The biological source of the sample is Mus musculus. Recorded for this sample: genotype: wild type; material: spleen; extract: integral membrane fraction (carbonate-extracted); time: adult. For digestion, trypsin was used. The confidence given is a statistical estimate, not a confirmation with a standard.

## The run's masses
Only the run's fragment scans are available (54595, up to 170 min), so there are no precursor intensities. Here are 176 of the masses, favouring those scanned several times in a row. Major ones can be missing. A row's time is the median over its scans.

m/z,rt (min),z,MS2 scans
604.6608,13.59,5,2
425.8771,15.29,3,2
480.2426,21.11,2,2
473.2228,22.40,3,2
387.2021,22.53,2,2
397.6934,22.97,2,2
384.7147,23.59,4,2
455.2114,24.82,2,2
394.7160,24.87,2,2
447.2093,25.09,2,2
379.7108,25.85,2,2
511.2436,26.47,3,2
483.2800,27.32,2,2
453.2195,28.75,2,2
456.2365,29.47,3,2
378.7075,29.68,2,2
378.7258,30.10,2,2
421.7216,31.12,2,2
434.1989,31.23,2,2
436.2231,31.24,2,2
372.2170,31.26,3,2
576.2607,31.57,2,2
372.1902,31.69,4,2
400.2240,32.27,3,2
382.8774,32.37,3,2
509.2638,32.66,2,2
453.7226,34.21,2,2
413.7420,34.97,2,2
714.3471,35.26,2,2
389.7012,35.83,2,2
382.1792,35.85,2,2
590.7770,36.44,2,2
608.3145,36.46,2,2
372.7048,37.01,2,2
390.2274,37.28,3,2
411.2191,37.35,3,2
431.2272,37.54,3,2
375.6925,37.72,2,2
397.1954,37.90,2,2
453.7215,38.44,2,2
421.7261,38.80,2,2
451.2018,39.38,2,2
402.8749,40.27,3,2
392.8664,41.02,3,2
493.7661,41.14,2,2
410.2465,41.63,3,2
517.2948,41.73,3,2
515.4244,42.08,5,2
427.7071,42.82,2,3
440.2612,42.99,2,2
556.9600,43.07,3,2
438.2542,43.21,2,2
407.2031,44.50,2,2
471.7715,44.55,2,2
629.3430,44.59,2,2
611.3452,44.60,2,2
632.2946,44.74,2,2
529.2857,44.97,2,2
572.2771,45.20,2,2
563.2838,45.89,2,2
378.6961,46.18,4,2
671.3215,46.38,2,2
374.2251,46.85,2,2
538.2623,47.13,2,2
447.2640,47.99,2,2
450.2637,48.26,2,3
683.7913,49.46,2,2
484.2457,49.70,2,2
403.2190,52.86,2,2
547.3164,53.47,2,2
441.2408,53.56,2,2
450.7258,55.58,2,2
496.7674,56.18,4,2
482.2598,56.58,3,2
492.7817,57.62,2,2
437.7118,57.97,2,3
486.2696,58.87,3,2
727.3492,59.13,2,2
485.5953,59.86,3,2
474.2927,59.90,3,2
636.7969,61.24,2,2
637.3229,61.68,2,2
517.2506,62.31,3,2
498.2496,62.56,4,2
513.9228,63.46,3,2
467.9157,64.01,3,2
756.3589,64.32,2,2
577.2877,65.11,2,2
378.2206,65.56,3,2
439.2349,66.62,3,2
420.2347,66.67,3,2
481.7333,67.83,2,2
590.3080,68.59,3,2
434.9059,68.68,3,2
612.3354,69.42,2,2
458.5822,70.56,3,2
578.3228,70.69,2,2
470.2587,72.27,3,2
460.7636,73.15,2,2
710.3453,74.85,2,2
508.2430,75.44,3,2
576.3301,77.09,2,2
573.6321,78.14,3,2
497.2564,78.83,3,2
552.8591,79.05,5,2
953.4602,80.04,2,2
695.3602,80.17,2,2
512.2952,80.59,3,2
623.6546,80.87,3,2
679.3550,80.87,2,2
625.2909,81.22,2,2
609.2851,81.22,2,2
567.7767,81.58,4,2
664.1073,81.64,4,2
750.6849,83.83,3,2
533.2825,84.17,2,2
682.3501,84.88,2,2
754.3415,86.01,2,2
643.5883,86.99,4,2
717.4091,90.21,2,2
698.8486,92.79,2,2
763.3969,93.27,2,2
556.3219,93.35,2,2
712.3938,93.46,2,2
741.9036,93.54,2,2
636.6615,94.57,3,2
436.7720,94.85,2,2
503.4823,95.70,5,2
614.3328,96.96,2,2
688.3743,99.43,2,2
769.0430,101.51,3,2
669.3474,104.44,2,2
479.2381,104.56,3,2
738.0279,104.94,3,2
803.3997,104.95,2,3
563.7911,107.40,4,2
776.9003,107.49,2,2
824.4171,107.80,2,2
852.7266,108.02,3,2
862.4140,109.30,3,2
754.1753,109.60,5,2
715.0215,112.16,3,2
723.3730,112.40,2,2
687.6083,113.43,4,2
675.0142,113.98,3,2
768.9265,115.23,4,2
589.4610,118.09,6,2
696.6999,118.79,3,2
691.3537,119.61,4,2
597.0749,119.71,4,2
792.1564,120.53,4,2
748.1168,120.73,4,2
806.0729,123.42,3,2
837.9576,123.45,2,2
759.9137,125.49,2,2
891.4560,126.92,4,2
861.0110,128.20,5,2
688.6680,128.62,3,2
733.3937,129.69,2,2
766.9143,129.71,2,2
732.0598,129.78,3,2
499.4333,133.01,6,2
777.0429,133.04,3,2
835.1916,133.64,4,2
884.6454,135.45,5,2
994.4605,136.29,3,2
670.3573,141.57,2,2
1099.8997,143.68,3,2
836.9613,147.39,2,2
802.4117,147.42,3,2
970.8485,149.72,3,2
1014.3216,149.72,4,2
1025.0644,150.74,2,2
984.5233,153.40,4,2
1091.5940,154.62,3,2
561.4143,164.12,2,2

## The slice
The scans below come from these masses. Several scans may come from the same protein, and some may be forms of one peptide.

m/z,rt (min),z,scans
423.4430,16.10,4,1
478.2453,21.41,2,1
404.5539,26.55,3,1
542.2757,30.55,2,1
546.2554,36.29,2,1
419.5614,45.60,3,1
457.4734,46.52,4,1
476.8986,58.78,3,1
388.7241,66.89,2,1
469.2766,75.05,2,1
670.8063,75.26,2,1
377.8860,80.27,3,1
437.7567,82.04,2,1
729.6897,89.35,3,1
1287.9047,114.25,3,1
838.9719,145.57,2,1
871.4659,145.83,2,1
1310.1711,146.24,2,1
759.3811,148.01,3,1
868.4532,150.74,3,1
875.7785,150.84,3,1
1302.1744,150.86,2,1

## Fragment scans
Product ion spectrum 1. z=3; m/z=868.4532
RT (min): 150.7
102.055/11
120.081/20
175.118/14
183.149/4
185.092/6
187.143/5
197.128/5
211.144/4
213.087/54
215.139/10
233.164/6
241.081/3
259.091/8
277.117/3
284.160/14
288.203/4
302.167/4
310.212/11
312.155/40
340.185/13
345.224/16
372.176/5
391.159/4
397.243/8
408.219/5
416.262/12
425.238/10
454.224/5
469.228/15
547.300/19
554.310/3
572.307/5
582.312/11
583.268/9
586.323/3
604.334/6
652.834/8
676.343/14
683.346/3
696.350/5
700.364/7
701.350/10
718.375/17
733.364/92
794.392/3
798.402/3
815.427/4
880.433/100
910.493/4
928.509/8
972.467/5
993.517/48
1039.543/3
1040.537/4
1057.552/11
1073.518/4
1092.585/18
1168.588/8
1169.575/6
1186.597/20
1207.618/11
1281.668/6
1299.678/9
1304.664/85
Call: LTLFENPLEELPDVLFGEMAGLR (0.99)
Assignments:
102.055/11 <E immonium>
120.081/20 <F immonium>
175.118/14 <y(1)>
183.149/4 <PL-CO internal>
185.092/6 <PD-CO internal>
187.143/5 <a(2)>
197.128/5 <b(2)-H2O>
211.144/4 <PL internal>
213.087/54 <PD internal>
215.139/10 <b(2)>
233.164/6 <?>
241.081/3 <EE-H2O internal>
259.091/8 <EE internal>
277.117/3 <FE internal>
284.160/14 <?>
288.203/4 <y(2)>
302.167/4 <?>
310.212/11 <b(3)-H2O>
312.155/40 <PDV internal>
340.185/13 <PLE internal>
345.224/16 <y(3)>
372.176/5 <LEE internal>
391.159/4 <FEN internal>
397.243/8 <?>
408.219/5 <?>
416.262/12 <y(4)>
425.238/10 <LPDV internal>
454.224/5 <?>
469.228/15 <PLEE internal>
547.300/19 <y(5)>
554.310/3 <?>
572.307/5 <PDVLF internal>
582.312/11 <PLEEL internal>
583.268/9 <?>
586.323/3 <b(5)-H2O>
604.334/6 <b(5)>
652.834/8 <y(12)²⁺>
676.343/14 <y(6)>
683.346/3 <?>
696.350/5 <?>
700.364/7 <b(6)-H2O>
701.350/10 <b(6)-NH3>
718.375/17 <b(6)>
733.364/92 <y(7)>
794.392/3 <?>
798.402/3 <b(7)-NH3>
815.427/4 <b(7)>
880.433/100 <y(8)>
910.493/4 <b(8)-H2O>
928.509/8 <b(8)>
972.467/5 <?>
993.517/48 <y(9)>
1039.543/3 <b(9)-H2O>
1040.537/4 <b(9)-NH3>
1057.552/11 <b(9)>
1073.518/4 <?>
1092.585/18 <y(10)>
1168.588/8 <b(10)-H2O>
1169.575/6 <b(10)-NH3>
1186.597/20 <b(10)>
1207.618/11 <y(11)>
1281.668/6 <b(11)-H2O>
1299.678/9 <b(11)>
1304.664/85 <y(12)>

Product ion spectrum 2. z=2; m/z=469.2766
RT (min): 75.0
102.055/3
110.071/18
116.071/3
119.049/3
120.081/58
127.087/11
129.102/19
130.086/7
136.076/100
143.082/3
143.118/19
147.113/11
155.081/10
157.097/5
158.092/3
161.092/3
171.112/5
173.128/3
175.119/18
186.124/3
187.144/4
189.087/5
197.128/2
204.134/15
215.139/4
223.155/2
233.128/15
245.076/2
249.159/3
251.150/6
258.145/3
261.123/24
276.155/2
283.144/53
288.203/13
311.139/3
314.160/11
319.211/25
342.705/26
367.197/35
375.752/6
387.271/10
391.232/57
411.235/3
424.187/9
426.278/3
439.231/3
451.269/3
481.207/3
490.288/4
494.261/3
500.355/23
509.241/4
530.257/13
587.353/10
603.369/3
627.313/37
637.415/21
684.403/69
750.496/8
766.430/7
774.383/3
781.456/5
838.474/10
Call: VGPPGLEIR (0.99)
Assignments:
102.055/3 <E immonium>
110.071/18 <?>
116.071/3 <?>
119.049/3 <?>
120.081/58 <?>
127.087/11 <?>
129.102/19 <a(2)>
130.086/7 <?>
136.076/100 <?>
143.082/3 <?>
143.118/19 <?>
147.113/11 <?>
155.081/10 <?>
157.097/5 <b(2)>
158.092/3 <y(1)-NH3>
161.092/3 <?>
171.112/5 <?>
173.128/3 <?>
175.119/18 <y(1)>
186.124/3 <?>
187.144/4 <?>
189.087/5 <?>
197.128/2 <?>
204.134/15 <?>
215.139/4 <?>
223.155/2 <?>
233.128/15 <?>
245.076/2 <?>
249.159/3 <?>
251.150/6 <?>
258.145/3 <?>
261.123/24 <?>
276.155/2 <?>
283.144/53 <?>
288.203/13 <y(2)>
311.139/3 <?>
314.160/11 <?>
319.211/25 <?>
342.705/26 <y(6)²⁺>
367.197/35 <?>
375.752/6 <?>
387.271/10 <?>
391.232/57 <y(7)²⁺>
411.235/3 <?>
424.187/9 <?>
426.278/3 <?>
439.231/3 <?>
451.269/3 <?>
481.207/3 <?>
490.288/4 <?>
494.261/3 <PPGLE internal>
500.355/23 <?>
509.241/4 <?>
530.257/13 <?>
587.353/10 <y(5)>
603.369/3 <?>
627.313/37 <?>
637.415/21 <?>
684.403/69 <y(6)>
750.496/8 <?>
766.430/7 <?>
774.383/3 <?>
781.456/5 <y(7)>
838.474/10 <y(8)>
Apparently also in the isolation window: YFPYYGK, 2+, precursor 469.23. Ions: 147.113 y(1); 204.134 y(2); 311.139 b(2); 367.197 y(3); 530.257 y(4); 627.313 y(5); 774.383 y(6)

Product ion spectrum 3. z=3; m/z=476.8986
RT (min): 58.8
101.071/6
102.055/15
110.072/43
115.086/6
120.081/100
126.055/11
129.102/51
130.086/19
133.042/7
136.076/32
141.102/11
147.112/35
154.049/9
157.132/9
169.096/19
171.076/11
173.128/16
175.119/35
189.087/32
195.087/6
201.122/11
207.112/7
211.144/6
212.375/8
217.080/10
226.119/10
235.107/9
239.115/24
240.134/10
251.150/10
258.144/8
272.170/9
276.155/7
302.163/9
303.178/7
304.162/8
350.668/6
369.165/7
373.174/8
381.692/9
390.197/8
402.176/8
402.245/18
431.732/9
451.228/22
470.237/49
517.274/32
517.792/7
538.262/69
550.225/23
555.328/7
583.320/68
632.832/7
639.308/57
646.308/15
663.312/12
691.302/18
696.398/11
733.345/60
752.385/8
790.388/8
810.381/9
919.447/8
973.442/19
Call: FDKEGNVTSFER (0.98)
Assignments:
101.071/6 <?>
102.055/15 <E immonium>
110.072/43 <?>
115.086/6 <?>
120.081/100 <F immonium>
126.055/11 <?>
129.102/51 <?>
130.086/19 <?>
133.042/7 <?>
136.076/32 <?>
141.102/11 <?>
147.112/35 <?>
154.049/9 <?>
157.132/9 <?>
169.096/19 <?>
171.076/11 <?>
173.128/16 <?>
175.119/35 <y(1)>
189.087/32 <?>
195.087/6 <?>
201.122/11 <?>
207.112/7 <?>
211.144/6 <?>
212.375/8 <?>
217.080/10 <?>
226.119/10 <y(3)²⁺>
235.107/9 <a(2)>
239.115/24 <?>
240.134/10 <?>
251.150/10 <?>
258.144/8 <?>
272.170/9 <?>
276.155/7 <?>
302.163/9 <?>
303.178/7 <?>
304.162/8 <y(2)>
350.668/6 <?>
369.165/7 <?>
373.174/8 <DKE internal>
381.692/9 <?>
390.197/8 <?>
402.176/8 <?>
402.245/18 <?>
431.732/9 <?>
451.228/22 <y(3)>
470.237/49 <?>
517.274/32 <?>
517.792/7 <?>
538.262/69 <y(4)>
550.225/23 <?>
555.328/7 <?>
583.320/68 <?>
632.832/7 <?>
639.308/57 <y(5)>
646.308/15 <?>
663.312/12 <a(6)>
691.302/18 <b(6)>
696.398/11 <?>
733.345/60 <?>
752.385/8 <?>
790.388/8 <?>
810.381/9 <?>
919.447/8 <?>
973.442/19 <?>
Apparently also in the isolation window: TRPDLISEDVQR, 3+, precursor 476.92. Ions: 303.178 y(2); 402.245 y(3); 470.237 b(4); 517.274 y(4); 583.320 b(5); 696.398 b(6); 733.345 y(6)

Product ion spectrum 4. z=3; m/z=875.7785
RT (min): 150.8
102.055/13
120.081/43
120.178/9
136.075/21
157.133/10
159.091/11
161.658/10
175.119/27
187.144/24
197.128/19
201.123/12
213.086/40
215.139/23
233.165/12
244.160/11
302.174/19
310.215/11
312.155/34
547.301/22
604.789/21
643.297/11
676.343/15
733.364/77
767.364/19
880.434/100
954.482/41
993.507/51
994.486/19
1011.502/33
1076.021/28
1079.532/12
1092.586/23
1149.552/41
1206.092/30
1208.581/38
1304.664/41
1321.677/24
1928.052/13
Compared with scan 1, the neutral mass is about 21.98 Da heavier. Shared peaks include that scan's y(1), y(5), y(6), y(7), y(8), y(9), y(10) and y(12). Shifted by that mass: scan 1's b(9) to 1079.532, b(10) to 1208.581.
Call: LTLFENPLEELPDVLFGEMAGLR with a sodium ion in place of a proton (+21.982 Da) (unlocalised) (0.90)
Assignments:
102.055/13 <E immonium>
120.081/43 <F immonium>
120.178/9 <?>
136.075/21 <?>
157.133/10 <?>
159.091/11 <?>
161.658/10 <?>
175.119/27 <y(1)>
187.144/24 <a(2)>
197.128/19 <b(2)-H2O>
201.123/12 <?>
213.086/40 <PD internal>
215.139/23 <b(2)>
233.165/12 <?>
244.160/11 <?>
302.174/19 <?>
310.215/11 <b(3)-H2O>
312.155/34 <PDV internal>
547.301/22 <y(5)>
604.789/21 <?>
643.297/11 <?>
676.343/15 <y(6)>
733.364/77 <y(7)>
767.364/19 <?>
880.434/100 <y(8)>
954.482/41 <y(17)²⁺>
993.507/51 <y(9)>
994.486/19 <?>
1011.502/33 <y(18)²⁺>
1076.021/28 <y(19)²⁺>
1079.532/12 <b(9)>
1092.586/23 <y(10)>
1149.552/41 <y(20)²⁺>
1206.092/30 <y(21)²⁺>
1208.581/38 <b(10)>
1304.664/41 <y(12)>
1321.677/24 <?>
1928.052/13 <?>

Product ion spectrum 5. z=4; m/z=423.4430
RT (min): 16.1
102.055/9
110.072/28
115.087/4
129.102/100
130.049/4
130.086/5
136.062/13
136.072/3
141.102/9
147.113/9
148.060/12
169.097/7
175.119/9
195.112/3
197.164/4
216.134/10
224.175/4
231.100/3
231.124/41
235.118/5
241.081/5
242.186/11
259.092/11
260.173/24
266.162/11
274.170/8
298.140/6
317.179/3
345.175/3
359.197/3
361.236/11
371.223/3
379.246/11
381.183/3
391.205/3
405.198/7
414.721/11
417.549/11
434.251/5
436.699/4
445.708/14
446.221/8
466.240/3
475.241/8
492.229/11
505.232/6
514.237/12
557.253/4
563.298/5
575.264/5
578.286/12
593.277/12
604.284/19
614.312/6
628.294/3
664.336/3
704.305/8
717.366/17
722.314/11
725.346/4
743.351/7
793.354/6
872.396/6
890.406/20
Call: TERPSGPGGEMGVC(+57.02)EK (0.45)
Assignments:
102.055/9 <E immonium>
110.072/28 <?>
115.087/4 <?>
129.102/100 <y(1)-H2O>
130.049/4 <?>
130.086/5 <y(1)-NH3>
136.062/13 <?>
136.072/3 <?>
141.102/9 <?>
147.113/9 <y(1)>
148.060/12 <?>
169.097/7 <?>
175.119/9 <?>
195.112/3 <?>
197.164/4 <?>
216.134/10 <?>
224.175/4 <?>
231.100/3 <b(2)>
231.124/41 <?>
235.118/5 <?>
241.081/5 <?>
242.186/11 <?>
259.092/11 <?>
260.173/24 <?>
266.162/11 <?>
274.170/8 <?>
298.140/6 <?>
317.179/3 <?>
345.175/3 <?>
359.197/3 <?>
361.236/11 <?>
371.223/3 <?>
379.246/11 <?>
381.183/3 <?>
391.205/3 <?>
405.198/7 <?>
414.721/11 <?>
417.549/11 <?>
434.251/5 <?>
436.699/4 <?>
445.708/14 <?>
446.221/8 <?>
466.240/3 <b(4)-H2O>
475.241/8 <?>
492.229/11 <?>
505.232/6 <?>
514.237/12 <?>
557.253/4 <?>
563.298/5 <?>
575.264/5 <?>
578.286/12 <?>
593.277/12 <?>
604.284/19 <?>
614.312/6 <?>
628.294/3 <b(6)>
664.336/3 <?>
704.305/8 <?>
717.366/17 <?>
722.314/11 <y(14)-NH3²⁺>
725.346/4 <b(7)>
743.351/7 <?>
793.354/6 <?>
872.396/6 <?>
890.406/20 <?>
Apparently also in the isolation window: LKHPAETSKEE, 3+, precursor 423.55. Ions: 148.060 y(1); 242.186 b(2); 379.246 b(3); 405.198 y(3); 492.229 y(4); 593.277 y(5); 793.354 y(7); 890.406 y(8)

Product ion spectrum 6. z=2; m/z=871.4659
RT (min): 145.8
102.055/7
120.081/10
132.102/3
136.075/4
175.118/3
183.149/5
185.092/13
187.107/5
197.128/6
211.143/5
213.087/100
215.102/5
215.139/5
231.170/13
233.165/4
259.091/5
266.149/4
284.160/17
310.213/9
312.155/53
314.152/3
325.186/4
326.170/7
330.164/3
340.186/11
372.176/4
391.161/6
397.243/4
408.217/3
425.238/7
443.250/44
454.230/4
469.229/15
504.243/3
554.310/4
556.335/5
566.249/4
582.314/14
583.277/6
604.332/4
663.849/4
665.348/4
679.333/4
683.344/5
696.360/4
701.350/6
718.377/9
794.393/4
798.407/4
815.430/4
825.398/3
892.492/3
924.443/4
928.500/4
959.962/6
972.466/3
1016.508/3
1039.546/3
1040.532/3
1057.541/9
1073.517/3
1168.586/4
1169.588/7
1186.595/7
Against scan 1, this peptide measures about 861.42 Da lighter. Recurring here: that scan's b(2), b(5), b(6), b(7) and b(10). Shifted by that mass: scan 1's y(9) to 132.102 (y(1) here), y(10) to 231.170 (y(2) here), y(12) to 443.250 (y(4) here).
Call: LTLFENPLEELPDVL (0.99)
Assignments:
102.055/7 <E immonium>
120.081/10 <F immonium>
132.102/3 <y(1)>
136.075/4 <?>
175.118/3 <?>
183.149/5 <?>
185.092/13 <?>
187.107/5 <?>
197.128/6 <b(2)-H2O>
211.143/5 <?>
213.087/100 <?>
215.102/5 <?>
215.139/5 <b(2)>
231.170/13 <y(2)>
233.165/4 <?>
259.091/5 <?>
266.149/4 <?>
284.160/17 <?>
310.213/9 <b(3)-H2O>
312.155/53 <PDV internal>
314.152/3 <?>
325.186/4 <NPL internal>
326.170/7 <LPD internal>
330.164/3 <?>
340.186/11 <PLE internal>
372.176/4 <LEE internal>
391.161/6 <FEN internal>
397.243/4 <?>
408.217/3 <?>
425.238/7 <y(4)-H2O>
443.250/44 <y(4)>
454.230/4 <ENPL internal>
469.229/15 <PLEE internal>
504.243/3 <LFEN internal>
554.310/4 <?>
556.335/5 <y(5)>
566.249/4 <?>
582.314/14 <PLEEL internal>
583.277/6 <?>
604.332/4 <b(5)>
663.849/4 <?>
665.348/4 <?>
679.333/4 <?>
683.344/5 <?>
696.360/4 <?>
701.350/6 <b(6)-NH3>
718.377/9 <b(6)>
794.393/4 <?>
798.407/4 <b(7)-NH3>
815.430/4 <b(7)>
825.398/3 <?>
892.492/3 <?>
924.443/4 <?>
928.500/4 <?>
959.962/6 <?>
972.466/3 <?>
1016.508/3 <?>
1039.546/3 <b(9)-H2O>
1040.532/3 <b(9)-NH3>
1057.541/9 <?>
1073.517/3 <?>
1168.586/4 <b(10)-H2O>
1169.588/7 <?>
1186.595/7 <b(10)>

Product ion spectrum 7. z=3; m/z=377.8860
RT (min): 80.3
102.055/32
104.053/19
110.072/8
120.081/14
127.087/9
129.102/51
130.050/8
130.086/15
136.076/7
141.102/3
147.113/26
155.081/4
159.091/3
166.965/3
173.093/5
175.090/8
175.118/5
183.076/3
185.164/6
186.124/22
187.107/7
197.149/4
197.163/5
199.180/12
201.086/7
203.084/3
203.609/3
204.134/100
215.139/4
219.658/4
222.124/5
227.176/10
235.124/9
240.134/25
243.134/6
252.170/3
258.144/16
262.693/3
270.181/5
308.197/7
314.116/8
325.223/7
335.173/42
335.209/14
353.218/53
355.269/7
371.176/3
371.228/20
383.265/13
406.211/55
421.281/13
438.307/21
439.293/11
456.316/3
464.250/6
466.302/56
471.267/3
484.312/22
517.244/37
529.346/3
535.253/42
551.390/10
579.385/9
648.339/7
Call: EKLLLEAMGK (0.99)
Assignments:
102.055/32 <a(1)>
104.053/19 <M immonium>
110.072/8 <?>
120.081/14 <?>
127.087/9 <?>
129.102/51 <y(1)-H2O>
130.050/8 <?>
130.086/15 <y(1)-NH3>
136.076/7 <?>
141.102/3 <?>
147.113/26 <y(1)>
155.081/4 <?>
159.091/3 <?>
166.965/3 <?>
173.093/5 <EA-CO internal>
175.090/8 <AM-CO internal>
175.118/5 <?>
183.076/3 <EA-H2O internal>
185.164/6 <?>
186.124/22 <y(2)-H2O>
187.107/7 <y(2)-NH3>
197.149/4 <?>
197.163/5 <?>
199.180/12 <LL-CO internal>
201.086/7 <EA internal>
203.084/3 <AM internal>
203.609/3 <y(4)²⁺>
204.134/100 <y(2)>
215.139/4 <LE-CO internal>
219.658/4 <?>
222.124/5 <?>
227.176/10 <LL internal>
235.124/9 <?>
240.134/25 <b(2)-H2O>
243.134/6 <LE internal>
252.170/3 <?>
258.144/16 <b(2)>
262.693/3 <?>
270.181/5 <?>
308.197/7 <?>
314.116/8 <?>
325.223/7 <?>
335.173/42 <y(3)>
335.209/14 <?>
353.218/53 <b(3)-H2O>
355.269/7 <KLL internal>
371.176/3 <?>
371.228/20 <b(3)>
383.265/13 <?>
406.211/55 <y(4)>
421.281/13 <?>
438.307/21 <?>
439.293/11 <?>
456.316/3 <a(4)>
464.250/6 <?>
466.302/56 <b(4)-H2O>
471.267/3 <?>
484.312/22 <b(4)>
517.244/37 <y(5)-H2O>
529.346/3 <?>
535.253/42 <y(5)>
551.390/10 <?>
579.385/9 <b(5)-H2O>
648.339/7 <y(6)>

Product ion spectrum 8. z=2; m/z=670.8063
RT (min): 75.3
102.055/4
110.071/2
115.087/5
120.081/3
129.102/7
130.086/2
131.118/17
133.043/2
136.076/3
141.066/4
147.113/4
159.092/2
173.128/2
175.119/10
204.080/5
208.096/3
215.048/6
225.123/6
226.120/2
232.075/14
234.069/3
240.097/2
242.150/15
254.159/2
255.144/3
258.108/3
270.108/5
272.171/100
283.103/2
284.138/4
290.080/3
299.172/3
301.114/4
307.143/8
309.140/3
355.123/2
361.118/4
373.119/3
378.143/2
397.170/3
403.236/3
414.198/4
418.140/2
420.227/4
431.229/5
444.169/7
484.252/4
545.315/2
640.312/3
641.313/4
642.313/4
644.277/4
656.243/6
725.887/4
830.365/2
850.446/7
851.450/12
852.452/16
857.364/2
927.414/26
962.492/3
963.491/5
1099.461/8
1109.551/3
Call: LQGDPWC(+57.02)PDPR (0.99)
Assignments:
102.055/4 <?>
110.071/2 <?>
115.087/5 <?>
120.081/3 <?>
129.102/7 <?>
130.086/2 <?>
131.118/17 <?>
133.043/2 <C(cam) immonium>
136.076/3 <?>
141.066/4 <?>
147.113/4 <?>
159.092/2 <W immonium>
173.128/2 <?>
175.119/10 <y(1)>
204.080/5 <?>
208.096/3 <?>
215.048/6 <?>
225.123/6 <b(2)-NH3>
226.120/2 <?>
232.075/14 <?>
234.069/3 <?>
240.097/2 <?>
242.150/15 <b(2)>
254.159/2 <y(2)-H2O>
255.144/3 <y(2)-NH3>
258.108/3 <?>
270.108/5 <GDP internal>
272.171/100 <y(2)>
283.103/2 <?>
284.138/4 <PW internal>
290.080/3 <?>
299.172/3 <b(3)>
301.114/4 <QGD internal>
307.143/8 <?>
309.140/3 <?>
355.123/2 <?>
361.118/4 <?>
373.119/3 <C(+57.02)PD internal>
378.143/2 <?>
397.170/3 <b(4)-NH3>
403.236/3 <?>
414.198/4 <b(4)>
418.140/2 <?>
420.227/4 <?>
431.229/5 <?>
444.169/7 <PWC(+57.02) internal>
484.252/4 <y(4)>
545.315/2 <?>
640.312/3 <?>
641.313/4 <?>
642.313/4 <?>
644.277/4 <y(5)>
656.243/6 <?>
725.887/4 <?>
830.365/2 <y(6)>
850.446/7 <?>
851.450/12 <?>
852.452/16 <?>
857.364/2 <b(7)>
927.414/26 <y(7)>
962.492/3 <?>
963.491/5 <?>
1099.461/8 <y(9)>
1109.551/3 <?>

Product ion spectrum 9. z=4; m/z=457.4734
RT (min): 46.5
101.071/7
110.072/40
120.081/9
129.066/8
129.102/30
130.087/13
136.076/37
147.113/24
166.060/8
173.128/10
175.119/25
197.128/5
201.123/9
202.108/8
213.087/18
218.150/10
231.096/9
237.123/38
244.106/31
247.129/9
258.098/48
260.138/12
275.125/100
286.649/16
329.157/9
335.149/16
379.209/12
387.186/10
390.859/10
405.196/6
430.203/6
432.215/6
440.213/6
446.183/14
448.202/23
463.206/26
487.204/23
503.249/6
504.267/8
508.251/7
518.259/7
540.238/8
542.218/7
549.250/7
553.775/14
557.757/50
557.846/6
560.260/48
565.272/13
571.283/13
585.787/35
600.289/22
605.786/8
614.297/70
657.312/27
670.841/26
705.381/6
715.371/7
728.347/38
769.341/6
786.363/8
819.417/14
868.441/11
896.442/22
Call: HHPDILGRDEPPQC(+57.02)R (0.99)
Assignments:
101.071/7 <Q immonium>
110.072/40 <H immonium>
120.081/9 <?>
129.066/8 <?>
129.102/30 <?>
130.087/13 <?>
136.076/37 <?>
147.113/24 <?>
166.060/8 <?>
173.128/10 <?>
175.119/25 <y(1)>
197.128/5 <?>
201.123/9 <?>
202.108/8 <?>
213.087/18 <PD internal>
218.150/10 <?>
231.096/9 <?>
237.123/38 <?>
244.106/31 <b(4)²⁺>
247.129/9 <a(2)>
258.098/48 <?>
260.138/12 <?>
275.125/100 <b(2)>
286.649/16 <?>
329.157/9 <y(5)²⁺>
335.149/16 <y(2)>
379.209/12 <?>
387.186/10 <?>
390.859/10 <b(10)³⁺>
405.196/6 <?>
430.203/6 <?>
432.215/6 <?>
440.213/6 <?>
446.183/14 <y(3)-NH3>
448.202/23 <?>
463.206/26 <y(3)>
487.204/23 <b(4)>
503.249/6 <?>
504.267/8 <?>
508.251/7 <?>
518.259/7 <y(13)³⁺>
540.238/8 <?>
542.218/7 <?>
549.250/7 <y(9)-NH3²⁺>
553.775/14 <?>
557.757/50 <y(9)²⁺>
557.846/6 <?>
560.260/48 <y(4)>
565.272/13 <?>
571.283/13 <?>
585.787/35 <b(10)²⁺>
600.289/22 <b(5)>
605.786/8 <y(10)-NH3²⁺>
614.297/70 <y(10)²⁺>
657.312/27 <y(5)>
670.841/26 <y(11)²⁺>
705.381/6 <?>
715.371/7 <?>
728.347/38 <y(12)²⁺>
769.341/6 <?>
786.363/8 <y(6)>
819.417/14 <?>
868.441/11 <?>
896.442/22 <?>
Apparently also in the isolation window: SSHETLNVVEEK, 3+, precursor 457.90. Ions: 147.113 y(1); 405.196 y(3); 504.267 y(4); 542.218 b(5); 769.341 b(7)

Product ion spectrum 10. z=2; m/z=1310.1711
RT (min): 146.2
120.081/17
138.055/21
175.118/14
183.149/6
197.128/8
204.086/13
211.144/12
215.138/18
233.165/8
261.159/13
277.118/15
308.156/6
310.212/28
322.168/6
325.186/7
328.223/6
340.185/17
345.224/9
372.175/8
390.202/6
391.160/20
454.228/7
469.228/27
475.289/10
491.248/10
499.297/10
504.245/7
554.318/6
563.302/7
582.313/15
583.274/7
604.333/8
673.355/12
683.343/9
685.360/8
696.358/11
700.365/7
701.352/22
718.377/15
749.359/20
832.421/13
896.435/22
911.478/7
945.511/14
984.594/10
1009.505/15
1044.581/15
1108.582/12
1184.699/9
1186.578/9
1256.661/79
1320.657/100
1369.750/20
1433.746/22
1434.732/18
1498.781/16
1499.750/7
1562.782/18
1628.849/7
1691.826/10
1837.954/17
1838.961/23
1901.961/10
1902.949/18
Against scan 1, the neutral mass is about 15.99 Da heavier. Recurring here: scan 1's b(2), b(5), b(6), y(1) and y(3). Shifted by that mass: that scan's y(5) to 563.302, y(7) to 749.359, y(8) to 896.435, y(9) to 1009.505, y(10) to 1108.582.
Call: LTLFENPLEELPDVLFGEM(+15.99)AGLR (0.99)
Assignments:
120.081/17 <F immonium>
138.055/21 <?>
175.118/14 <y(1)>
183.149/6 <PL-CO internal>
197.128/8 <b(2)-H2O>
204.086/13 <?>
211.144/12 <PL internal>
215.138/18 <b(2)>
233.165/8 <LF-CO internal>
261.159/13 <LF internal>
277.118/15 <FE internal>
308.156/6 <?>
310.212/28 <b(3)-H2O>
322.168/6 <?>
325.186/7 <NPL internal>
328.223/6 <b(3)>
340.185/17 <PLE internal>
345.224/9 <y(3)>
372.175/8 <LEE internal>
390.202/6 <LFE internal>
391.160/20 <FEN internal>
454.228/7 <ENPL internal>
469.228/27 <PLEE internal>
475.289/10 <b(4)>
491.248/10 <TLFE internal>
499.297/10 <y(5)-CH4SO>
504.245/7 <LFEN internal>
554.318/6 <?>
563.302/7 <y(5)>
582.313/15 <PLEEL internal>
583.274/7 <?>
604.333/8 <b(5)>
673.355/12 <?>
683.343/9 <?>
685.360/8 <y(7)-CH4SO>
696.358/11 <?>
700.365/7 <b(6)-H2O>
701.352/22 <b(6)-NH3>
718.377/15 <b(6)>
749.359/20 <y(7)>
832.421/13 <?>
896.435/22 <y(8)>
911.478/7 <b(8)-NH3>
945.511/14 <y(9)-CH4SO>
984.594/10 <?>
1009.505/15 <y(9)>
1044.581/15 <y(10)-CH4SO>
1108.582/12 <y(10)>
1184.699/9 <?>
1186.578/9 <?>
1256.661/79 <y(12)-CH4SO>
1320.657/100 <y(12)>
1369.750/20 <y(13)-CH4SO>
1433.746/22 <y(13)>
1434.732/18 <?>
1498.781/16 <y(14)-CH4SO>
1499.750/7 <?>
1562.782/18 <y(14)>
1628.849/7 <?>
1691.826/10 <y(15)>
1837.954/17 <y(17)-CH4SO>
1838.961/23 <y(17)-CH4SO M+1>
1901.961/10 <y(17)>
1902.949/18 <y(17) M+1>

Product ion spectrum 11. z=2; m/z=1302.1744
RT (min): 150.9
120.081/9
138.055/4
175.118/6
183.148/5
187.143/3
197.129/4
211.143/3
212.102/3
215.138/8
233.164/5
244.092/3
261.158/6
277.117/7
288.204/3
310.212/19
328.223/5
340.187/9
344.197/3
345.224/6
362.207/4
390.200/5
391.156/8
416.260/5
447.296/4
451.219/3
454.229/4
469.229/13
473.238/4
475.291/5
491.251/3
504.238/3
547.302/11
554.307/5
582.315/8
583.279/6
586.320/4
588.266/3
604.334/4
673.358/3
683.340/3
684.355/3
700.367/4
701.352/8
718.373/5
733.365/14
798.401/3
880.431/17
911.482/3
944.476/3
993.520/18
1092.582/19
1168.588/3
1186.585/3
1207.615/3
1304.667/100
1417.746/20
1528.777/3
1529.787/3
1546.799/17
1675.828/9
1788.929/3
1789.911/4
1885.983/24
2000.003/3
Same neutral mass as scan 1, at another charge and at about the same time. Recurring here: that scan's y(4), y(5), y(7), y(8), y(9), y(10), y(11) and y(12).
Call: LTLFENPLEELPDVLFGEMAGLR (0.99)
Assignments:
120.081/9 <F immonium>
138.055/4 <?>
175.118/6 <y(1)>
183.148/5 <PL-CO internal>
187.143/3 <a(2)>
197.129/4 <b(2)-H2O>
211.143/3 <PL internal>
212.102/3 <NP internal>
215.138/8 <b(2)>
233.164/5 <LF-CO internal>
244.092/3 <EN internal>
261.158/6 <LF internal>
277.117/7 <FE internal>
288.204/3 <y(2)>
310.212/19 <b(3)-H2O>
328.223/5 <b(3)>
340.187/9 <PLE internal>
344.197/3 <TLF-H2O internal>
345.224/6 <y(3)>
362.207/4 <TLF internal>
390.200/5 <LFE internal>
391.156/8 <?>
416.260/5 <y(4)>
447.296/4 <a(4)>
451.219/3 <?>
454.229/4 <ENPL internal>
469.229/13 <PLEE internal>
473.238/4 <?>
475.291/5 <b(4)>
491.251/3 <TLFE internal>
504.238/3 <?>
547.302/11 <y(5)>
554.307/5 <?>
582.315/8 <PLEEL internal>
583.279/6 <?>
586.320/4 <b(5)-H2O>
588.266/3 <?>
604.334/4 <b(5)>
673.358/3 <?>
683.340/3 <?>
684.355/3 <?>
700.367/4 <b(6)-H2O>
701.352/8 <b(6)-NH3>
718.373/5 <b(6)>
733.365/14 <y(7)>
798.401/3 <b(7)-NH3>
880.431/17 <y(8)>
911.482/3 <b(8)-NH3>
944.476/3 <?>
993.520/18 <y(9)>
1092.582/19 <y(10)>
1168.588/3 <b(10)-H2O>
1186.585/3 <b(10)>
1207.615/3 <y(11)>
1304.667/100 <y(12)>
1417.746/20 <y(13)>
1528.777/3 <y(14)-H2O>
1529.787/3 <y(14)-NH3>
1546.799/17 <y(14)>
1675.828/9 <y(15)>
1788.929/3 <y(16)>
1789.911/4 <?>
1885.983/24 <y(17)>
2000.003/3 <y(18)>

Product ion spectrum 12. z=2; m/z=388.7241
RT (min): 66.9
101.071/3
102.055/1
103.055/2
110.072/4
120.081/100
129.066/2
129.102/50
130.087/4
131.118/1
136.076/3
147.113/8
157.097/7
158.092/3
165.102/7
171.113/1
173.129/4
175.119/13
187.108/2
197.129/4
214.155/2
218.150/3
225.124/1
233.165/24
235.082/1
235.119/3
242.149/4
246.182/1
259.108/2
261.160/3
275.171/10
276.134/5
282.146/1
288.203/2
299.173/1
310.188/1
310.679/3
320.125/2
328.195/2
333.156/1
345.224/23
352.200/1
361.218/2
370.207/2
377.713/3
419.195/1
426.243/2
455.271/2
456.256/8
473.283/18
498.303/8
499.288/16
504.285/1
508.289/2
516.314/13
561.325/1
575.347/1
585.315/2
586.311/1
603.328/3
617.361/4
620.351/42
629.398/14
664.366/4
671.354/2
Call: GVFQGLR (0.99)
Assignments:
101.071/3 <Q immonium>
102.055/1 <?>
103.055/2 <?>
110.072/4 <?>
120.081/100 <F immonium>
129.066/2 <?>
129.102/50 <a(2)>
130.087/4 <?>
131.118/1 <?>
136.076/3 <?>
147.113/8 <?>
157.097/7 <b(2)>
158.092/3 <y(1)-NH3>
165.102/7 <?>
171.113/1 <GL internal>
173.129/4 <?>
175.119/13 <y(1)>
187.108/2 <?>
197.129/4 <?>
214.155/2 <?>
218.150/3 <?>
225.124/1 <?>
233.165/24 <?>
235.082/1 <?>
235.119/3 <?>
242.149/4 <?>
246.182/1 <?>
259.108/2 <?>
261.160/3 <?>
275.171/10 <?>
276.134/5 <FQ internal>
282.146/1 <?>
288.203/2 <y(2)>
299.173/1 <QGL internal>
310.188/1 <?>
310.679/3 <y(5)²⁺>
320.125/2 <?>
328.195/2 <y(3)-NH3>
333.156/1 <FQG internal>
345.224/23 <y(3)>
352.200/1 <?>
361.218/2 <?>
370.207/2 <?>
377.713/3 <?>
419.195/1 <?>
426.243/2 <?>
455.271/2 <y(4)-H2O>
456.256/8 <y(4)-NH3>
473.283/18 <y(4)>
498.303/8 <?>
499.288/16 <?>
504.285/1 <?>
508.289/2 <?>
516.314/13 <?>
561.325/1 <?>
575.347/1 <?>
585.315/2 <?>
586.311/1 <?>
603.328/3 <y(5)-NH3>
617.361/4 <?>
620.351/42 <y(5)>
629.398/14 <?>
664.366/4 <?>
671.354/2 <?>

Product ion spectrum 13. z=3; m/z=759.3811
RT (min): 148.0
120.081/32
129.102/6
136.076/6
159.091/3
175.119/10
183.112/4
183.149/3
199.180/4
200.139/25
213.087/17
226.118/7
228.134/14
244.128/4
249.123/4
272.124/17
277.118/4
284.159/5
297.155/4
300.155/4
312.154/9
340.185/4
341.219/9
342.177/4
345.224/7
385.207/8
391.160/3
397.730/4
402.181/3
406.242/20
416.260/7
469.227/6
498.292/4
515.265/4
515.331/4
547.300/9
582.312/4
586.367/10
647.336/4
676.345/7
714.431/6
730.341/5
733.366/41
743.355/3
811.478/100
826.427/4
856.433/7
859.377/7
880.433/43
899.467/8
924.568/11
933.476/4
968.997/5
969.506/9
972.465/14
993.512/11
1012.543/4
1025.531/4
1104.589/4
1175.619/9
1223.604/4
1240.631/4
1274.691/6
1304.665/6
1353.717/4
Compared with scan 11, this peptide measures about 327.21 Da lighter. Shared peaks include that scan's y(1), y(3), y(4), y(5), y(7), y(8), y(9) and y(12). Shifted by that mass: that scan's b(5) to 277.118 (b(2) here), b(6) to 391.160 (b(3) here), b(10) to 859.377 (b(7) here).
Call: FENPLEELPDVLFGEMAGLR (0.99)
Assignments:
120.081/32 <F immonium>
129.102/6 <?>
136.076/6 <?>
159.091/3 <?>
175.119/10 <y(1)>
183.112/4 <?>
183.149/3 <?>
199.180/4 <?>
200.139/25 <?>
213.087/17 <?>
226.118/7 <?>
228.134/14 <?>
244.128/4 <?>
249.123/4 <a(2)>
272.124/17 <?>
277.118/4 <b(2)>
284.159/5 <?>
297.155/4 <?>
300.155/4 <?>
312.154/9 <PDV internal>
340.185/4 <PLE internal>
341.219/9 <?>
342.177/4 <?>
345.224/7 <y(3)>
385.207/8 <?>
391.160/3 <b(3)>
397.730/4 <?>
402.181/3 <?>
406.242/20 <?>
416.260/7 <y(4)>
469.227/6 <PLEE internal>
498.292/4 <?>
515.265/4 <?>
515.331/4 <?>
547.300/9 <y(5)>
582.312/4 <PLEEL internal>
586.367/10 <?>
647.336/4 <?>
676.345/7 <y(6)>
714.431/6 <?>
730.341/5 <b(6)>
733.366/41 <y(7)>
743.355/3 <?>
811.478/100 <?>
826.427/4 <?>
856.433/7 <?>
859.377/7 <b(7)>
880.433/43 <y(8)>
899.467/8 <?>
924.568/11 <?>
933.476/4 <?>
968.997/5 <?>
969.506/9 <?>
972.465/14 <b(8)>
993.512/11 <y(9)>
1012.543/4 <?>
1025.531/4 <?>
1104.589/4 <?>
1175.619/9 <?>
1223.604/4 <?>
1240.631/4 <?>
1274.691/6 <?>
1304.665/6 <y(12)>
1353.717/4 <?>

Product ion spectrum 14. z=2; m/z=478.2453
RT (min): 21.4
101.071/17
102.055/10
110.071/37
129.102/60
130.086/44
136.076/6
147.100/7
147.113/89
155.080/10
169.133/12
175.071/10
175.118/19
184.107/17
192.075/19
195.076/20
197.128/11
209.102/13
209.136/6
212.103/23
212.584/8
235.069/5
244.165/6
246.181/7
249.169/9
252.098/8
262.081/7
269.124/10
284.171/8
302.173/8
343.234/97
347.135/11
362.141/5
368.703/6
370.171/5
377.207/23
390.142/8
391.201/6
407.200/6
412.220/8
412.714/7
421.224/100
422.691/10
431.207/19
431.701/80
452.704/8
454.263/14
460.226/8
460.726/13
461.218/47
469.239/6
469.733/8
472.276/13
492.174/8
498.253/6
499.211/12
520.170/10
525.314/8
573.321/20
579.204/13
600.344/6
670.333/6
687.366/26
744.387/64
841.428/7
Call: NPGNTEPVK (0.99)
Assignments:
101.071/17 <?>
102.055/10 <E immonium>
110.071/37 <?>
129.102/60 <y(1)-H2O>
130.086/44 <y(1)-NH3>
136.076/6 <?>
147.100/7 <?>
147.113/89 <y(1)>
155.080/10 <PG internal>
169.133/12 <PV-CO internal>
175.071/10 <?>
175.118/19 <?>
184.107/17 <a(2)>
192.075/19 <?>
195.076/20 <b(2)-NH3>
197.128/11 <PV internal>
209.102/13 <?>
209.136/6 <?>
212.103/23 <b(2)>
212.584/8 <?>
235.069/5 <?>
244.165/6 <?>
246.181/7 <y(2)>
249.169/9 <?>
252.098/8 <b(3)-NH3>
262.081/7 <?>
269.124/10 <b(3)>
284.171/8 <?>
302.173/8 <?>
343.234/97 <y(3)>
347.135/11 <?>
362.141/5 <?>
368.703/6 <?>
370.171/5 <PGNT internal>
377.207/23 <?>
390.142/8 <?>
391.201/6 <?>
407.200/6 <?>
412.220/8 <y(8)-H2O²⁺>
412.714/7 <y(8)-NH3²⁺>
421.224/100 <y(8)²⁺>
422.691/10 <?>
431.207/19 <?>
431.701/80 <?>
452.704/8 <?>
454.263/14 <y(4)-H2O>
460.226/8 <?>
460.726/13 <?>
461.218/47 <?>
469.239/6 <parent-H2O²⁺>
469.733/8 <parent-NH3²⁺>
472.276/13 <y(4)>
492.174/8 <?>
498.253/6 <?>
499.211/12 <PGNTE internal>
520.170/10 <?>
525.314/8 <?>
573.321/20 <y(5)>
579.204/13 <?>
600.344/6 <?>
670.333/6 <y(6)-NH3>
687.366/26 <y(6)>
744.387/64 <y(7)>
841.428/7 <?>

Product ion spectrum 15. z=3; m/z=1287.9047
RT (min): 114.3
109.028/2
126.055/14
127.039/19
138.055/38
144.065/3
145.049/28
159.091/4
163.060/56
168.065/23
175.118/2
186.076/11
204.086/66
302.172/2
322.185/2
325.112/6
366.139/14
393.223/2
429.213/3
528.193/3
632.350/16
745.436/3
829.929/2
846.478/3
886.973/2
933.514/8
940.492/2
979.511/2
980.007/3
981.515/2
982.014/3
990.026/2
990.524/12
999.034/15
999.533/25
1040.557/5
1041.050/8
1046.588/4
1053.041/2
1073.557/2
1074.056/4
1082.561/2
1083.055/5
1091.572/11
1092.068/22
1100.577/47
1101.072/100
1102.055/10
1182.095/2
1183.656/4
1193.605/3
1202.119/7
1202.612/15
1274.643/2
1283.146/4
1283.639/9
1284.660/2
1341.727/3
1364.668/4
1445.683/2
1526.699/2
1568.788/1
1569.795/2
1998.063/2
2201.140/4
Call: ELWLN(+1864.63)GTHLSTLPAAAFR (0.90)
Assignments:
109.028/2 <?>
126.055/14 <?>
127.039/19 <?>
138.055/38 <HexNAc fragment oxonium>
144.065/3 <HexNAc fragment oxonium>
145.049/28 <?>
159.091/4 <W immonium>
163.060/56 <?>
168.065/23 <HexNAc-2H2O oxonium>
175.118/2 <y(1)>
186.076/11 <HexNAc-H2O oxonium>
204.086/66 <HexNAc oxonium>
302.172/2 <LST internal>
322.185/2 <y(2)>
325.112/6 <?>
366.139/14 <HexHexNAc oxonium>
393.223/2 <y(3)>
429.213/3 <b(3)>
528.193/3 <Hex2HexNAc oxonium>
632.350/16 <y(6)>
745.436/3 <y(7)>
829.929/2 <b(16)-NH3²⁺>
846.478/3 <y(8)>
886.973/2 <?>
933.514/8 <y(9)>
940.492/2 <?>
979.511/2 <?>
980.007/3 <?>
981.515/2 <?>
982.014/3 <?>
990.026/2 <?>
990.524/12 <?>
999.034/15 <Y0²⁺>
999.533/25 <Y0²⁺ M+1>
1040.557/5 <?>
1041.050/8 <?>
1046.588/4 <y(10)>
1053.041/2 <?>
1073.557/2 <?>
1074.056/4 <?>
1082.561/2 <?>
1083.055/5 <?>
1091.572/11 <?>
1092.068/22 <?>
1100.577/47 <Y1²⁺>
1101.072/100 <Y1²⁺ M+1>
1102.055/10 <?>
1182.095/2 <?>
1183.656/4 <y(11)>
1193.605/3 <?>
1202.119/7 <Y2²⁺>
1202.612/15 <Y2²⁺ M+1>
1274.643/2 <?>
1283.146/4 <Y3²⁺>
1283.639/9 <Y3²⁺ M+1>
1284.660/2 <?>
1341.727/3 <y(13)>
1364.668/4 <?>
1445.683/2 <?>
1526.699/2 <?>
1568.788/1 <?>
1569.795/2 <?>
1998.063/2 <?>
2201.140/4 <?>

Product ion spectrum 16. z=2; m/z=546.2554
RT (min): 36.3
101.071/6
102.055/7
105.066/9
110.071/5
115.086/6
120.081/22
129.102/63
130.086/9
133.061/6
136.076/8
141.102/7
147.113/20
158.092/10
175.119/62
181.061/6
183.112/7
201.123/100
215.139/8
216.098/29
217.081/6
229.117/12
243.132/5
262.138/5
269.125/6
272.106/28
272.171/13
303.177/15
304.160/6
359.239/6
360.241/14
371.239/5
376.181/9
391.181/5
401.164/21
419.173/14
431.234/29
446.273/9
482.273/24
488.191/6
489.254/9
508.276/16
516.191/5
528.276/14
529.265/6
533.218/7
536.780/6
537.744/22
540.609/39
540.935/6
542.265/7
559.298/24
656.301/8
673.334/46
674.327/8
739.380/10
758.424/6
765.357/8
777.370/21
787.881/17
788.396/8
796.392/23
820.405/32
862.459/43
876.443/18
Call: C(+39.99)KFNQQQR (0.75)
Assignments:
101.071/6 <Q immonium>
102.055/7 <?>
105.066/9 <?>
110.071/5 <?>
115.086/6 <?>
120.081/22 <F immonium>
129.102/63 <?>
130.086/9 <?>
133.061/6 <?>
136.076/8 <?>
141.102/7 <?>
147.113/20 <?>
158.092/10 <y(1)-NH3>
175.119/62 <y(1)>
181.061/6 <?>
183.112/7 <?>
201.123/100 <?>
215.139/8 <?>
216.098/29 <?>
217.081/6 <?>
229.117/12 <?>
243.132/5 <?>
262.138/5 <?>
269.125/6 <?>
272.106/28 <b(2)>
272.171/13 <?>
303.177/15 <y(2)>
304.160/6 <?>
359.239/6 <?>
360.241/14 <?>
371.239/5 <?>
376.181/9 <?>
391.181/5 <a(3)>
401.164/21 <b(3)-H2O>
419.173/14 <b(3)>
431.234/29 <y(3)>
446.273/9 <?>
482.273/24 <?>
488.191/6 <?>
489.254/9 <?>
508.276/16 <?>
516.191/5 <b(4)-NH3>
528.276/14 <?>
529.265/6 <?>
533.218/7 <b(4)>
536.780/6 <?>
537.744/22 <parent-NH3²⁺>
540.609/39 <?>
540.935/6 <?>
542.265/7 <y(4)-NH3>
559.298/24 <y(4)>
656.301/8 <?>
673.334/46 <y(5)>
674.327/8 <?>
739.380/10 <?>
758.424/6 <?>
765.357/8 <?>
777.370/21 <?>
787.881/17 <?>
788.396/8 <?>
796.392/23 <?>
820.405/32 <y(6)>
862.459/43 <?>
876.443/18 <?>

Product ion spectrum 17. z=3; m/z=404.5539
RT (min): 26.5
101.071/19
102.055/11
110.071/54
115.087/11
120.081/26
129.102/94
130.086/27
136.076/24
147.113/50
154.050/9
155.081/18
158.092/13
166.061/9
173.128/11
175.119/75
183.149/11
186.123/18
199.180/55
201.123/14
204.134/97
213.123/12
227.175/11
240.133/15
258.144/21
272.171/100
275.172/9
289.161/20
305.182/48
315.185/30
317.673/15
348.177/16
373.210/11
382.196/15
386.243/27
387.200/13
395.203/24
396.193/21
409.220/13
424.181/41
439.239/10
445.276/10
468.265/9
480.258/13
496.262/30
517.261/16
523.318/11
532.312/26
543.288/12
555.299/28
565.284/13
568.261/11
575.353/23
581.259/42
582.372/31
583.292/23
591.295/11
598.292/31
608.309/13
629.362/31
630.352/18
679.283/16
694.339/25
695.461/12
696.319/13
Call: ARGPGGSPSGLQK (0.99)
Assignments:
101.071/19 <Q immonium>
102.055/11 <?>
110.071/54 <?>
115.087/11 <?>
120.081/26 <?>
129.102/94 <y(1)-H2O>
130.086/27 <y(1)-NH3>
136.076/24 <?>
147.113/50 <y(1)>
154.050/9 <?>
155.081/18 <?>
158.092/13 <?>
166.061/9 <?>
173.128/11 <?>
175.119/75 <?>
183.149/11 <?>
186.123/18 <?>
199.180/55 <?>
201.123/14 <?>
204.134/97 <?>
213.123/12 <?>
227.175/11 <?>
240.133/15 <?>
258.144/21 <y(2)-NH3>
272.171/100 <?>
275.172/9 <y(2)>
289.161/20 <?>
305.182/48 <?>
315.185/30 <y(6)²⁺>
317.673/15 <?>
348.177/16 <?>
373.210/11 <?>
382.196/15 <?>
386.243/27 <?>
387.200/13 <?>
395.203/24 <?>
396.193/21 <?>
409.220/13 <?>
424.181/41 <?>
439.239/10 <b(5)>
445.276/10 <y(4)>
468.265/9 <a(6)>
480.258/13 <?>
496.262/30 <b(6)>
517.261/16 <?>
523.318/11 <?>
532.312/26 <y(5)>
543.288/12 <?>
555.299/28 <a(7)>
565.284/13 <b(7)-H2O>
568.261/11 <?>
575.353/23 <?>
581.259/42 <?>
582.372/31 <?>
583.292/23 <b(7)>
591.295/11 <?>
598.292/31 <?>
608.309/13 <?>
629.362/31 <y(6)>
630.352/18 <?>
679.283/16 <?>
694.339/25 <?>
695.461/12 <?>
696.319/13 <?>

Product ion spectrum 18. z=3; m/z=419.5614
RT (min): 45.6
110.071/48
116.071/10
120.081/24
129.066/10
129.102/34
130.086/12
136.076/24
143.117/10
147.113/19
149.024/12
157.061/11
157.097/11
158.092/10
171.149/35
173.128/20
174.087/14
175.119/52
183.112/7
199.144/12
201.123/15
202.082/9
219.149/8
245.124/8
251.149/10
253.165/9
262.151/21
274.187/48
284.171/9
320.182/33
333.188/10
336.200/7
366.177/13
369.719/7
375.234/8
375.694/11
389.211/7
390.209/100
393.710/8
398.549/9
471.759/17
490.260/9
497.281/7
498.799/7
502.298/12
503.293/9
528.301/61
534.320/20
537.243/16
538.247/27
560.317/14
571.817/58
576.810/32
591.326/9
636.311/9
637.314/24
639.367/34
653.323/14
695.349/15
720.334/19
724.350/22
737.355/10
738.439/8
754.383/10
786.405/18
Call: NSLRPEGLGASR (0.99)
Assignments:
110.071/48 <?>
116.071/10 <?>
120.081/24 <?>
129.066/10 <?>
129.102/34 <?>
130.086/12 <?>
136.076/24 <?>
143.117/10 <?>
147.113/19 <?>
149.024/12 <?>
157.061/11 <?>
157.097/11 <?>
158.092/10 <y(1)-NH3>
171.149/35 <?>
173.128/20 <?>
174.087/14 <a(2)>
175.119/52 <y(1)>
183.112/7 <?>
199.144/12 <?>
201.123/15 <?>
202.082/9 <b(2)>
219.149/8 <?>
245.124/8 <y(2)-NH3>
251.149/10 <?>
253.165/9 <?>
262.151/21 <y(2)>
274.187/48 <?>
284.171/9 <?>
320.182/33 <?>
333.188/10 <y(3)>
336.200/7 <?>
366.177/13 <?>
369.719/7 <?>
375.234/8 <?>
375.694/11 <?>
389.211/7 <?>
390.209/100 <y(4)>
393.710/8 <y(8)²⁺>
398.549/9 <?>
471.759/17 <y(9)²⁺>
490.260/9 <?>
497.281/7 <?>
498.799/7 <?>
502.298/12 <?>
503.293/9 <y(5)>
528.301/61 <y(10)²⁺>
534.320/20 <?>
537.243/16 <?>
538.247/27 <?>
560.317/14 <y(6)>
571.817/58 <y(11)²⁺>
576.810/32 <?>
591.326/9 <?>
636.311/9 <?>
637.314/24 <?>
639.367/34 <?>
653.323/14 <?>
695.349/15 <?>
720.334/19 <?>
724.350/22 <?>
737.355/10 <b(7)-NH3>
738.439/8 <?>
754.383/10 <b(7)>
786.405/18 <y(8)>

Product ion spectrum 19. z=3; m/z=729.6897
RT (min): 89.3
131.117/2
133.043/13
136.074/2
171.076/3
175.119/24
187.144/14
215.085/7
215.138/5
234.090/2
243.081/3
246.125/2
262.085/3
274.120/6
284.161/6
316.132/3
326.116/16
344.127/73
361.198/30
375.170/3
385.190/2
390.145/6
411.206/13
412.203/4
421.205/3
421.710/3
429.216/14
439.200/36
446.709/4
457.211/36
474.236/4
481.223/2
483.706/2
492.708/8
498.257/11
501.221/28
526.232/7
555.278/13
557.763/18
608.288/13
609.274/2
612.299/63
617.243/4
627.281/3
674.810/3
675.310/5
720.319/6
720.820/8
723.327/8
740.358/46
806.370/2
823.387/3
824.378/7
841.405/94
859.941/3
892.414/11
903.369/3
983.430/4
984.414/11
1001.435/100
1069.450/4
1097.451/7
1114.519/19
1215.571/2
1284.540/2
Call: unknown

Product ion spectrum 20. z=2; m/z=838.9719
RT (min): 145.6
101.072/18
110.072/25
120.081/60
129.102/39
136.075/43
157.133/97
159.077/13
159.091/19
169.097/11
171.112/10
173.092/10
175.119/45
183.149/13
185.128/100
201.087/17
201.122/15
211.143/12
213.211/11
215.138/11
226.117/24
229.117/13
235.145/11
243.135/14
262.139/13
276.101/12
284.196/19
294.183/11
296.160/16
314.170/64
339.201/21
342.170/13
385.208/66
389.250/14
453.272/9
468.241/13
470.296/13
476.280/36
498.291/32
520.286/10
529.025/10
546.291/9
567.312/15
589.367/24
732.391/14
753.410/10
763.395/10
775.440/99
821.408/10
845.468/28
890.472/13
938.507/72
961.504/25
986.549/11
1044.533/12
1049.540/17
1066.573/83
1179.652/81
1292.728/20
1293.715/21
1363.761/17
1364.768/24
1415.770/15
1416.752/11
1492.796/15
Call: AIEALLQYWISTLR (0.99)
Assignments:
101.072/18 <Q immonium>
110.072/25 <?>
120.081/60 <?>
129.102/39 <?>
136.075/43 <Y immonium>
157.133/97 <a(2)>
159.077/13 <?>
159.091/19 <W immonium>
169.097/11 <?>
171.112/10 <?>
173.092/10 <EA-CO internal>
175.119/45 <y(1)>
183.149/13 <?>
185.128/100 <b(2)>
201.087/17 <EA internal>
201.122/15 <IS internal>
211.143/12 <?>
213.211/11 <?>
215.138/11 <TL internal>
226.117/24 <?>
229.117/13 <?>
235.145/11 <?>
243.135/14 <IE internal>
262.139/13 <?>
276.101/12 <?>
284.196/19 <?>
294.183/11 <?>
296.160/16 <b(3)-H2O>
314.170/64 <b(3)>
339.201/21 <?>
342.170/13 <?>
385.208/66 <b(4)>
389.250/14 <y(3)>
453.272/9 <?>
468.241/13 <?>
470.296/13 <a(5)>
476.280/36 <y(4)>
498.291/32 <b(5)>
520.286/10 <?>
529.025/10 <?>
546.291/9 <?>
567.312/15 <?>
589.367/24 <y(5)>
732.391/14 <?>
753.410/10 <?>
763.395/10 <?>
775.440/99 <y(6)>
821.408/10 <?>
845.468/28 <?>
890.472/13 <?>
938.507/72 <y(7)>
961.504/25 <?>
986.549/11 <?>
1044.533/12 <?>
1049.540/17 <y(8)-NH3>
1066.573/83 <y(8)>
1179.652/81 <y(9)>
1292.728/20 <y(10)>
1293.715/21 <?>
1363.761/17 <y(11)>
1364.768/24 <y(11) M+1>
1415.770/15 <?>
1416.752/11 <?>
1492.796/15 <y(12)>

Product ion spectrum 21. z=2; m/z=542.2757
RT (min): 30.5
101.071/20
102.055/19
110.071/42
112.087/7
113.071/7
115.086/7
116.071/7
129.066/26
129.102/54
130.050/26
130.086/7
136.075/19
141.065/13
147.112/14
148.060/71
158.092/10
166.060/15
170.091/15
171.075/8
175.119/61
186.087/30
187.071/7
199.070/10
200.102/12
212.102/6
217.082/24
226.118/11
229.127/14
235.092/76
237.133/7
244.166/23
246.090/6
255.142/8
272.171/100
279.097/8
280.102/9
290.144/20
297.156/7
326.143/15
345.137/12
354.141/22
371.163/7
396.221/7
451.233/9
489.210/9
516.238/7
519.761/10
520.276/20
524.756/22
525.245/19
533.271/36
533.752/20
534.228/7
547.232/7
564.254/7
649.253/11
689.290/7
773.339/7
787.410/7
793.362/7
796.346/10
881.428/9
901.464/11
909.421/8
Call: not identified

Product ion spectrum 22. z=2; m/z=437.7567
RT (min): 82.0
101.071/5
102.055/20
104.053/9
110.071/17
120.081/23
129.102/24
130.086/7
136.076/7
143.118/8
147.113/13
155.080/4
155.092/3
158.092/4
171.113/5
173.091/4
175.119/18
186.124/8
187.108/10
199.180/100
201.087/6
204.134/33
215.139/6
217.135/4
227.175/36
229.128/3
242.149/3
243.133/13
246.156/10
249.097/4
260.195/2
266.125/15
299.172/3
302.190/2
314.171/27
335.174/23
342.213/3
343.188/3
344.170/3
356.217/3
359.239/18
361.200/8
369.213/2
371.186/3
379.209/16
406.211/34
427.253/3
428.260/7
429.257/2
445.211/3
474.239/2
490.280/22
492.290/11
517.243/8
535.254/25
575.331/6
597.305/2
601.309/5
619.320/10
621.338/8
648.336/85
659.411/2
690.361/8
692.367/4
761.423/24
Relative to scan 7, this peptide measures about 257.14 Da lighter. The peaks in common include scan 7's y(1), y(2), y(3), y(4), y(5) and y(6). Moved by the same mass: that scan's b(4) to 227.175 (b(2) here).
Call: LLLEAMGK (0.99)
Assignments:
101.071/5 <?>
102.055/20 <E immonium>
104.053/9 <M immonium>
110.071/17 <?>
120.081/23 <?>
129.102/24 <y(1)-H2O>
130.086/7 <y(1)-NH3>
136.076/7 <?>
143.118/8 <?>
147.113/13 <y(1)>
155.080/4 <?>
155.092/3 <?>
158.092/4 <?>
171.113/5 <?>
173.091/4 <EA-CO internal>
175.119/18 <?>
186.124/8 <y(2)-H2O>
187.108/10 <y(2)-NH3>
199.180/100 <a(2)>
201.087/6 <EA internal>
204.134/33 <y(2)>
215.139/6 <LE-CO internal>
217.135/4 <?>
227.175/36 <b(2)>
229.128/3 <?>
242.149/3 <?>
243.133/13 <LE internal>
246.156/10 <?>
249.097/4 <?>
260.195/2 <?>
266.125/15 <?>
299.172/3 <?>
302.190/2 <?>
314.171/27 <LEA internal>
335.174/23 <y(3)>
342.213/3 <?>
343.188/3 <?>
344.170/3 <?>
356.217/3 <LLE internal>
359.239/18 <?>
361.200/8 <?>
369.213/2 <?>
371.186/3 <?>
379.209/16 <?>
406.211/34 <y(4)>
427.253/3 <LLEA internal>
428.260/7 <?>
429.257/2 <?>
445.211/3 <LEAM internal>
474.239/2 <?>
490.280/22 <?>
492.290/11 <?>
517.243/8 <y(5)-H2O>
535.254/25 <y(5)>
575.331/6 <?>
597.305/2 <?>
601.309/5 <?>
619.320/10 <?>
621.338/8 <?>
648.336/85 <y(6)>
659.411/2 <?>
690.361/8 <?>
692.367/4 <?>
761.423/24 <y(7)>

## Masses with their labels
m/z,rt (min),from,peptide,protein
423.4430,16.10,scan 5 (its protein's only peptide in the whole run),TERPSGPGGEMGVC(+57.02)EK (only a guess),"Trim27, if the peptide is right (rests on one peptide)"
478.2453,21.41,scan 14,NPGNTEPVK,Tsr1
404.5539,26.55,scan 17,ARGPGGSPSGLQK,Ppp1r14a
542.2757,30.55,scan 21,unlabelled,-
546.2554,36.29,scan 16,C(+39.99)KFNQQQR (uncertain),"Fxyd1, if the peptide is right"
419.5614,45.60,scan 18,NSLRPEGLGASR,Mrs2
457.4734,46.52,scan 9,HHPDILGRDEPPQC(+57.02)R,Gp5
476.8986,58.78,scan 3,FDKEGNVTSFER,Mrs2
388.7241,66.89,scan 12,GVFQGLR,Gp5
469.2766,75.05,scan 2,VGPPGLEIR,Ifngr1
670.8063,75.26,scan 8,LQGDPWC(+57.02)PDPR,Gp5
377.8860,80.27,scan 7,EKLLLEAMGK,Gp5
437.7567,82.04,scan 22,LLLEAMGK,Gp5
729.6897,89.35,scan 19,unlabelled,-
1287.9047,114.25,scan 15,ELWLN(+1864.63)GTHLSTLPAAAFR,Gp5
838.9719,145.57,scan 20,AIEALLQYWISTLR,Mrs2
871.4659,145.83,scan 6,LTLFENPLEELPDVL,Gp5
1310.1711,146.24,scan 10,LTLFENPLEELPDVLFGEM(+15.99)AGLR,Gp5
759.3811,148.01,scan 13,FENPLEELPDVLFGEMAGLR,Gp5
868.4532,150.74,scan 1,LTLFENPLEELPDVLFGEMAGLR,Gp5
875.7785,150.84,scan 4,LTLFENPLEELPDVLFGEMAGLR with a sodium ion in place of a proton (+21.982 Da); the site is not settled,Gp5
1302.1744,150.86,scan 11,LTLFENPLEELPDVLFGEMAGLR,Gp5

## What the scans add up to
- Scans 1, 4, 6, 7, 8, 9, 10, 11, 12, 13, 15 and 22: 9 peptides of Platelet glycoprotein V (Gp5, O08742). These scans cover residues 271-311, 333-339, 438-452, 466-476 and 555-564 of its 567 residues.
- Scans 3, 18 and 20: 3 peptides of Magnesium transporter MRS2 homolog, mitochondrial (Mrs2, Q5NCE8). These scans cover residues 82-93, 179-192 and 417-428 of its 434 residues.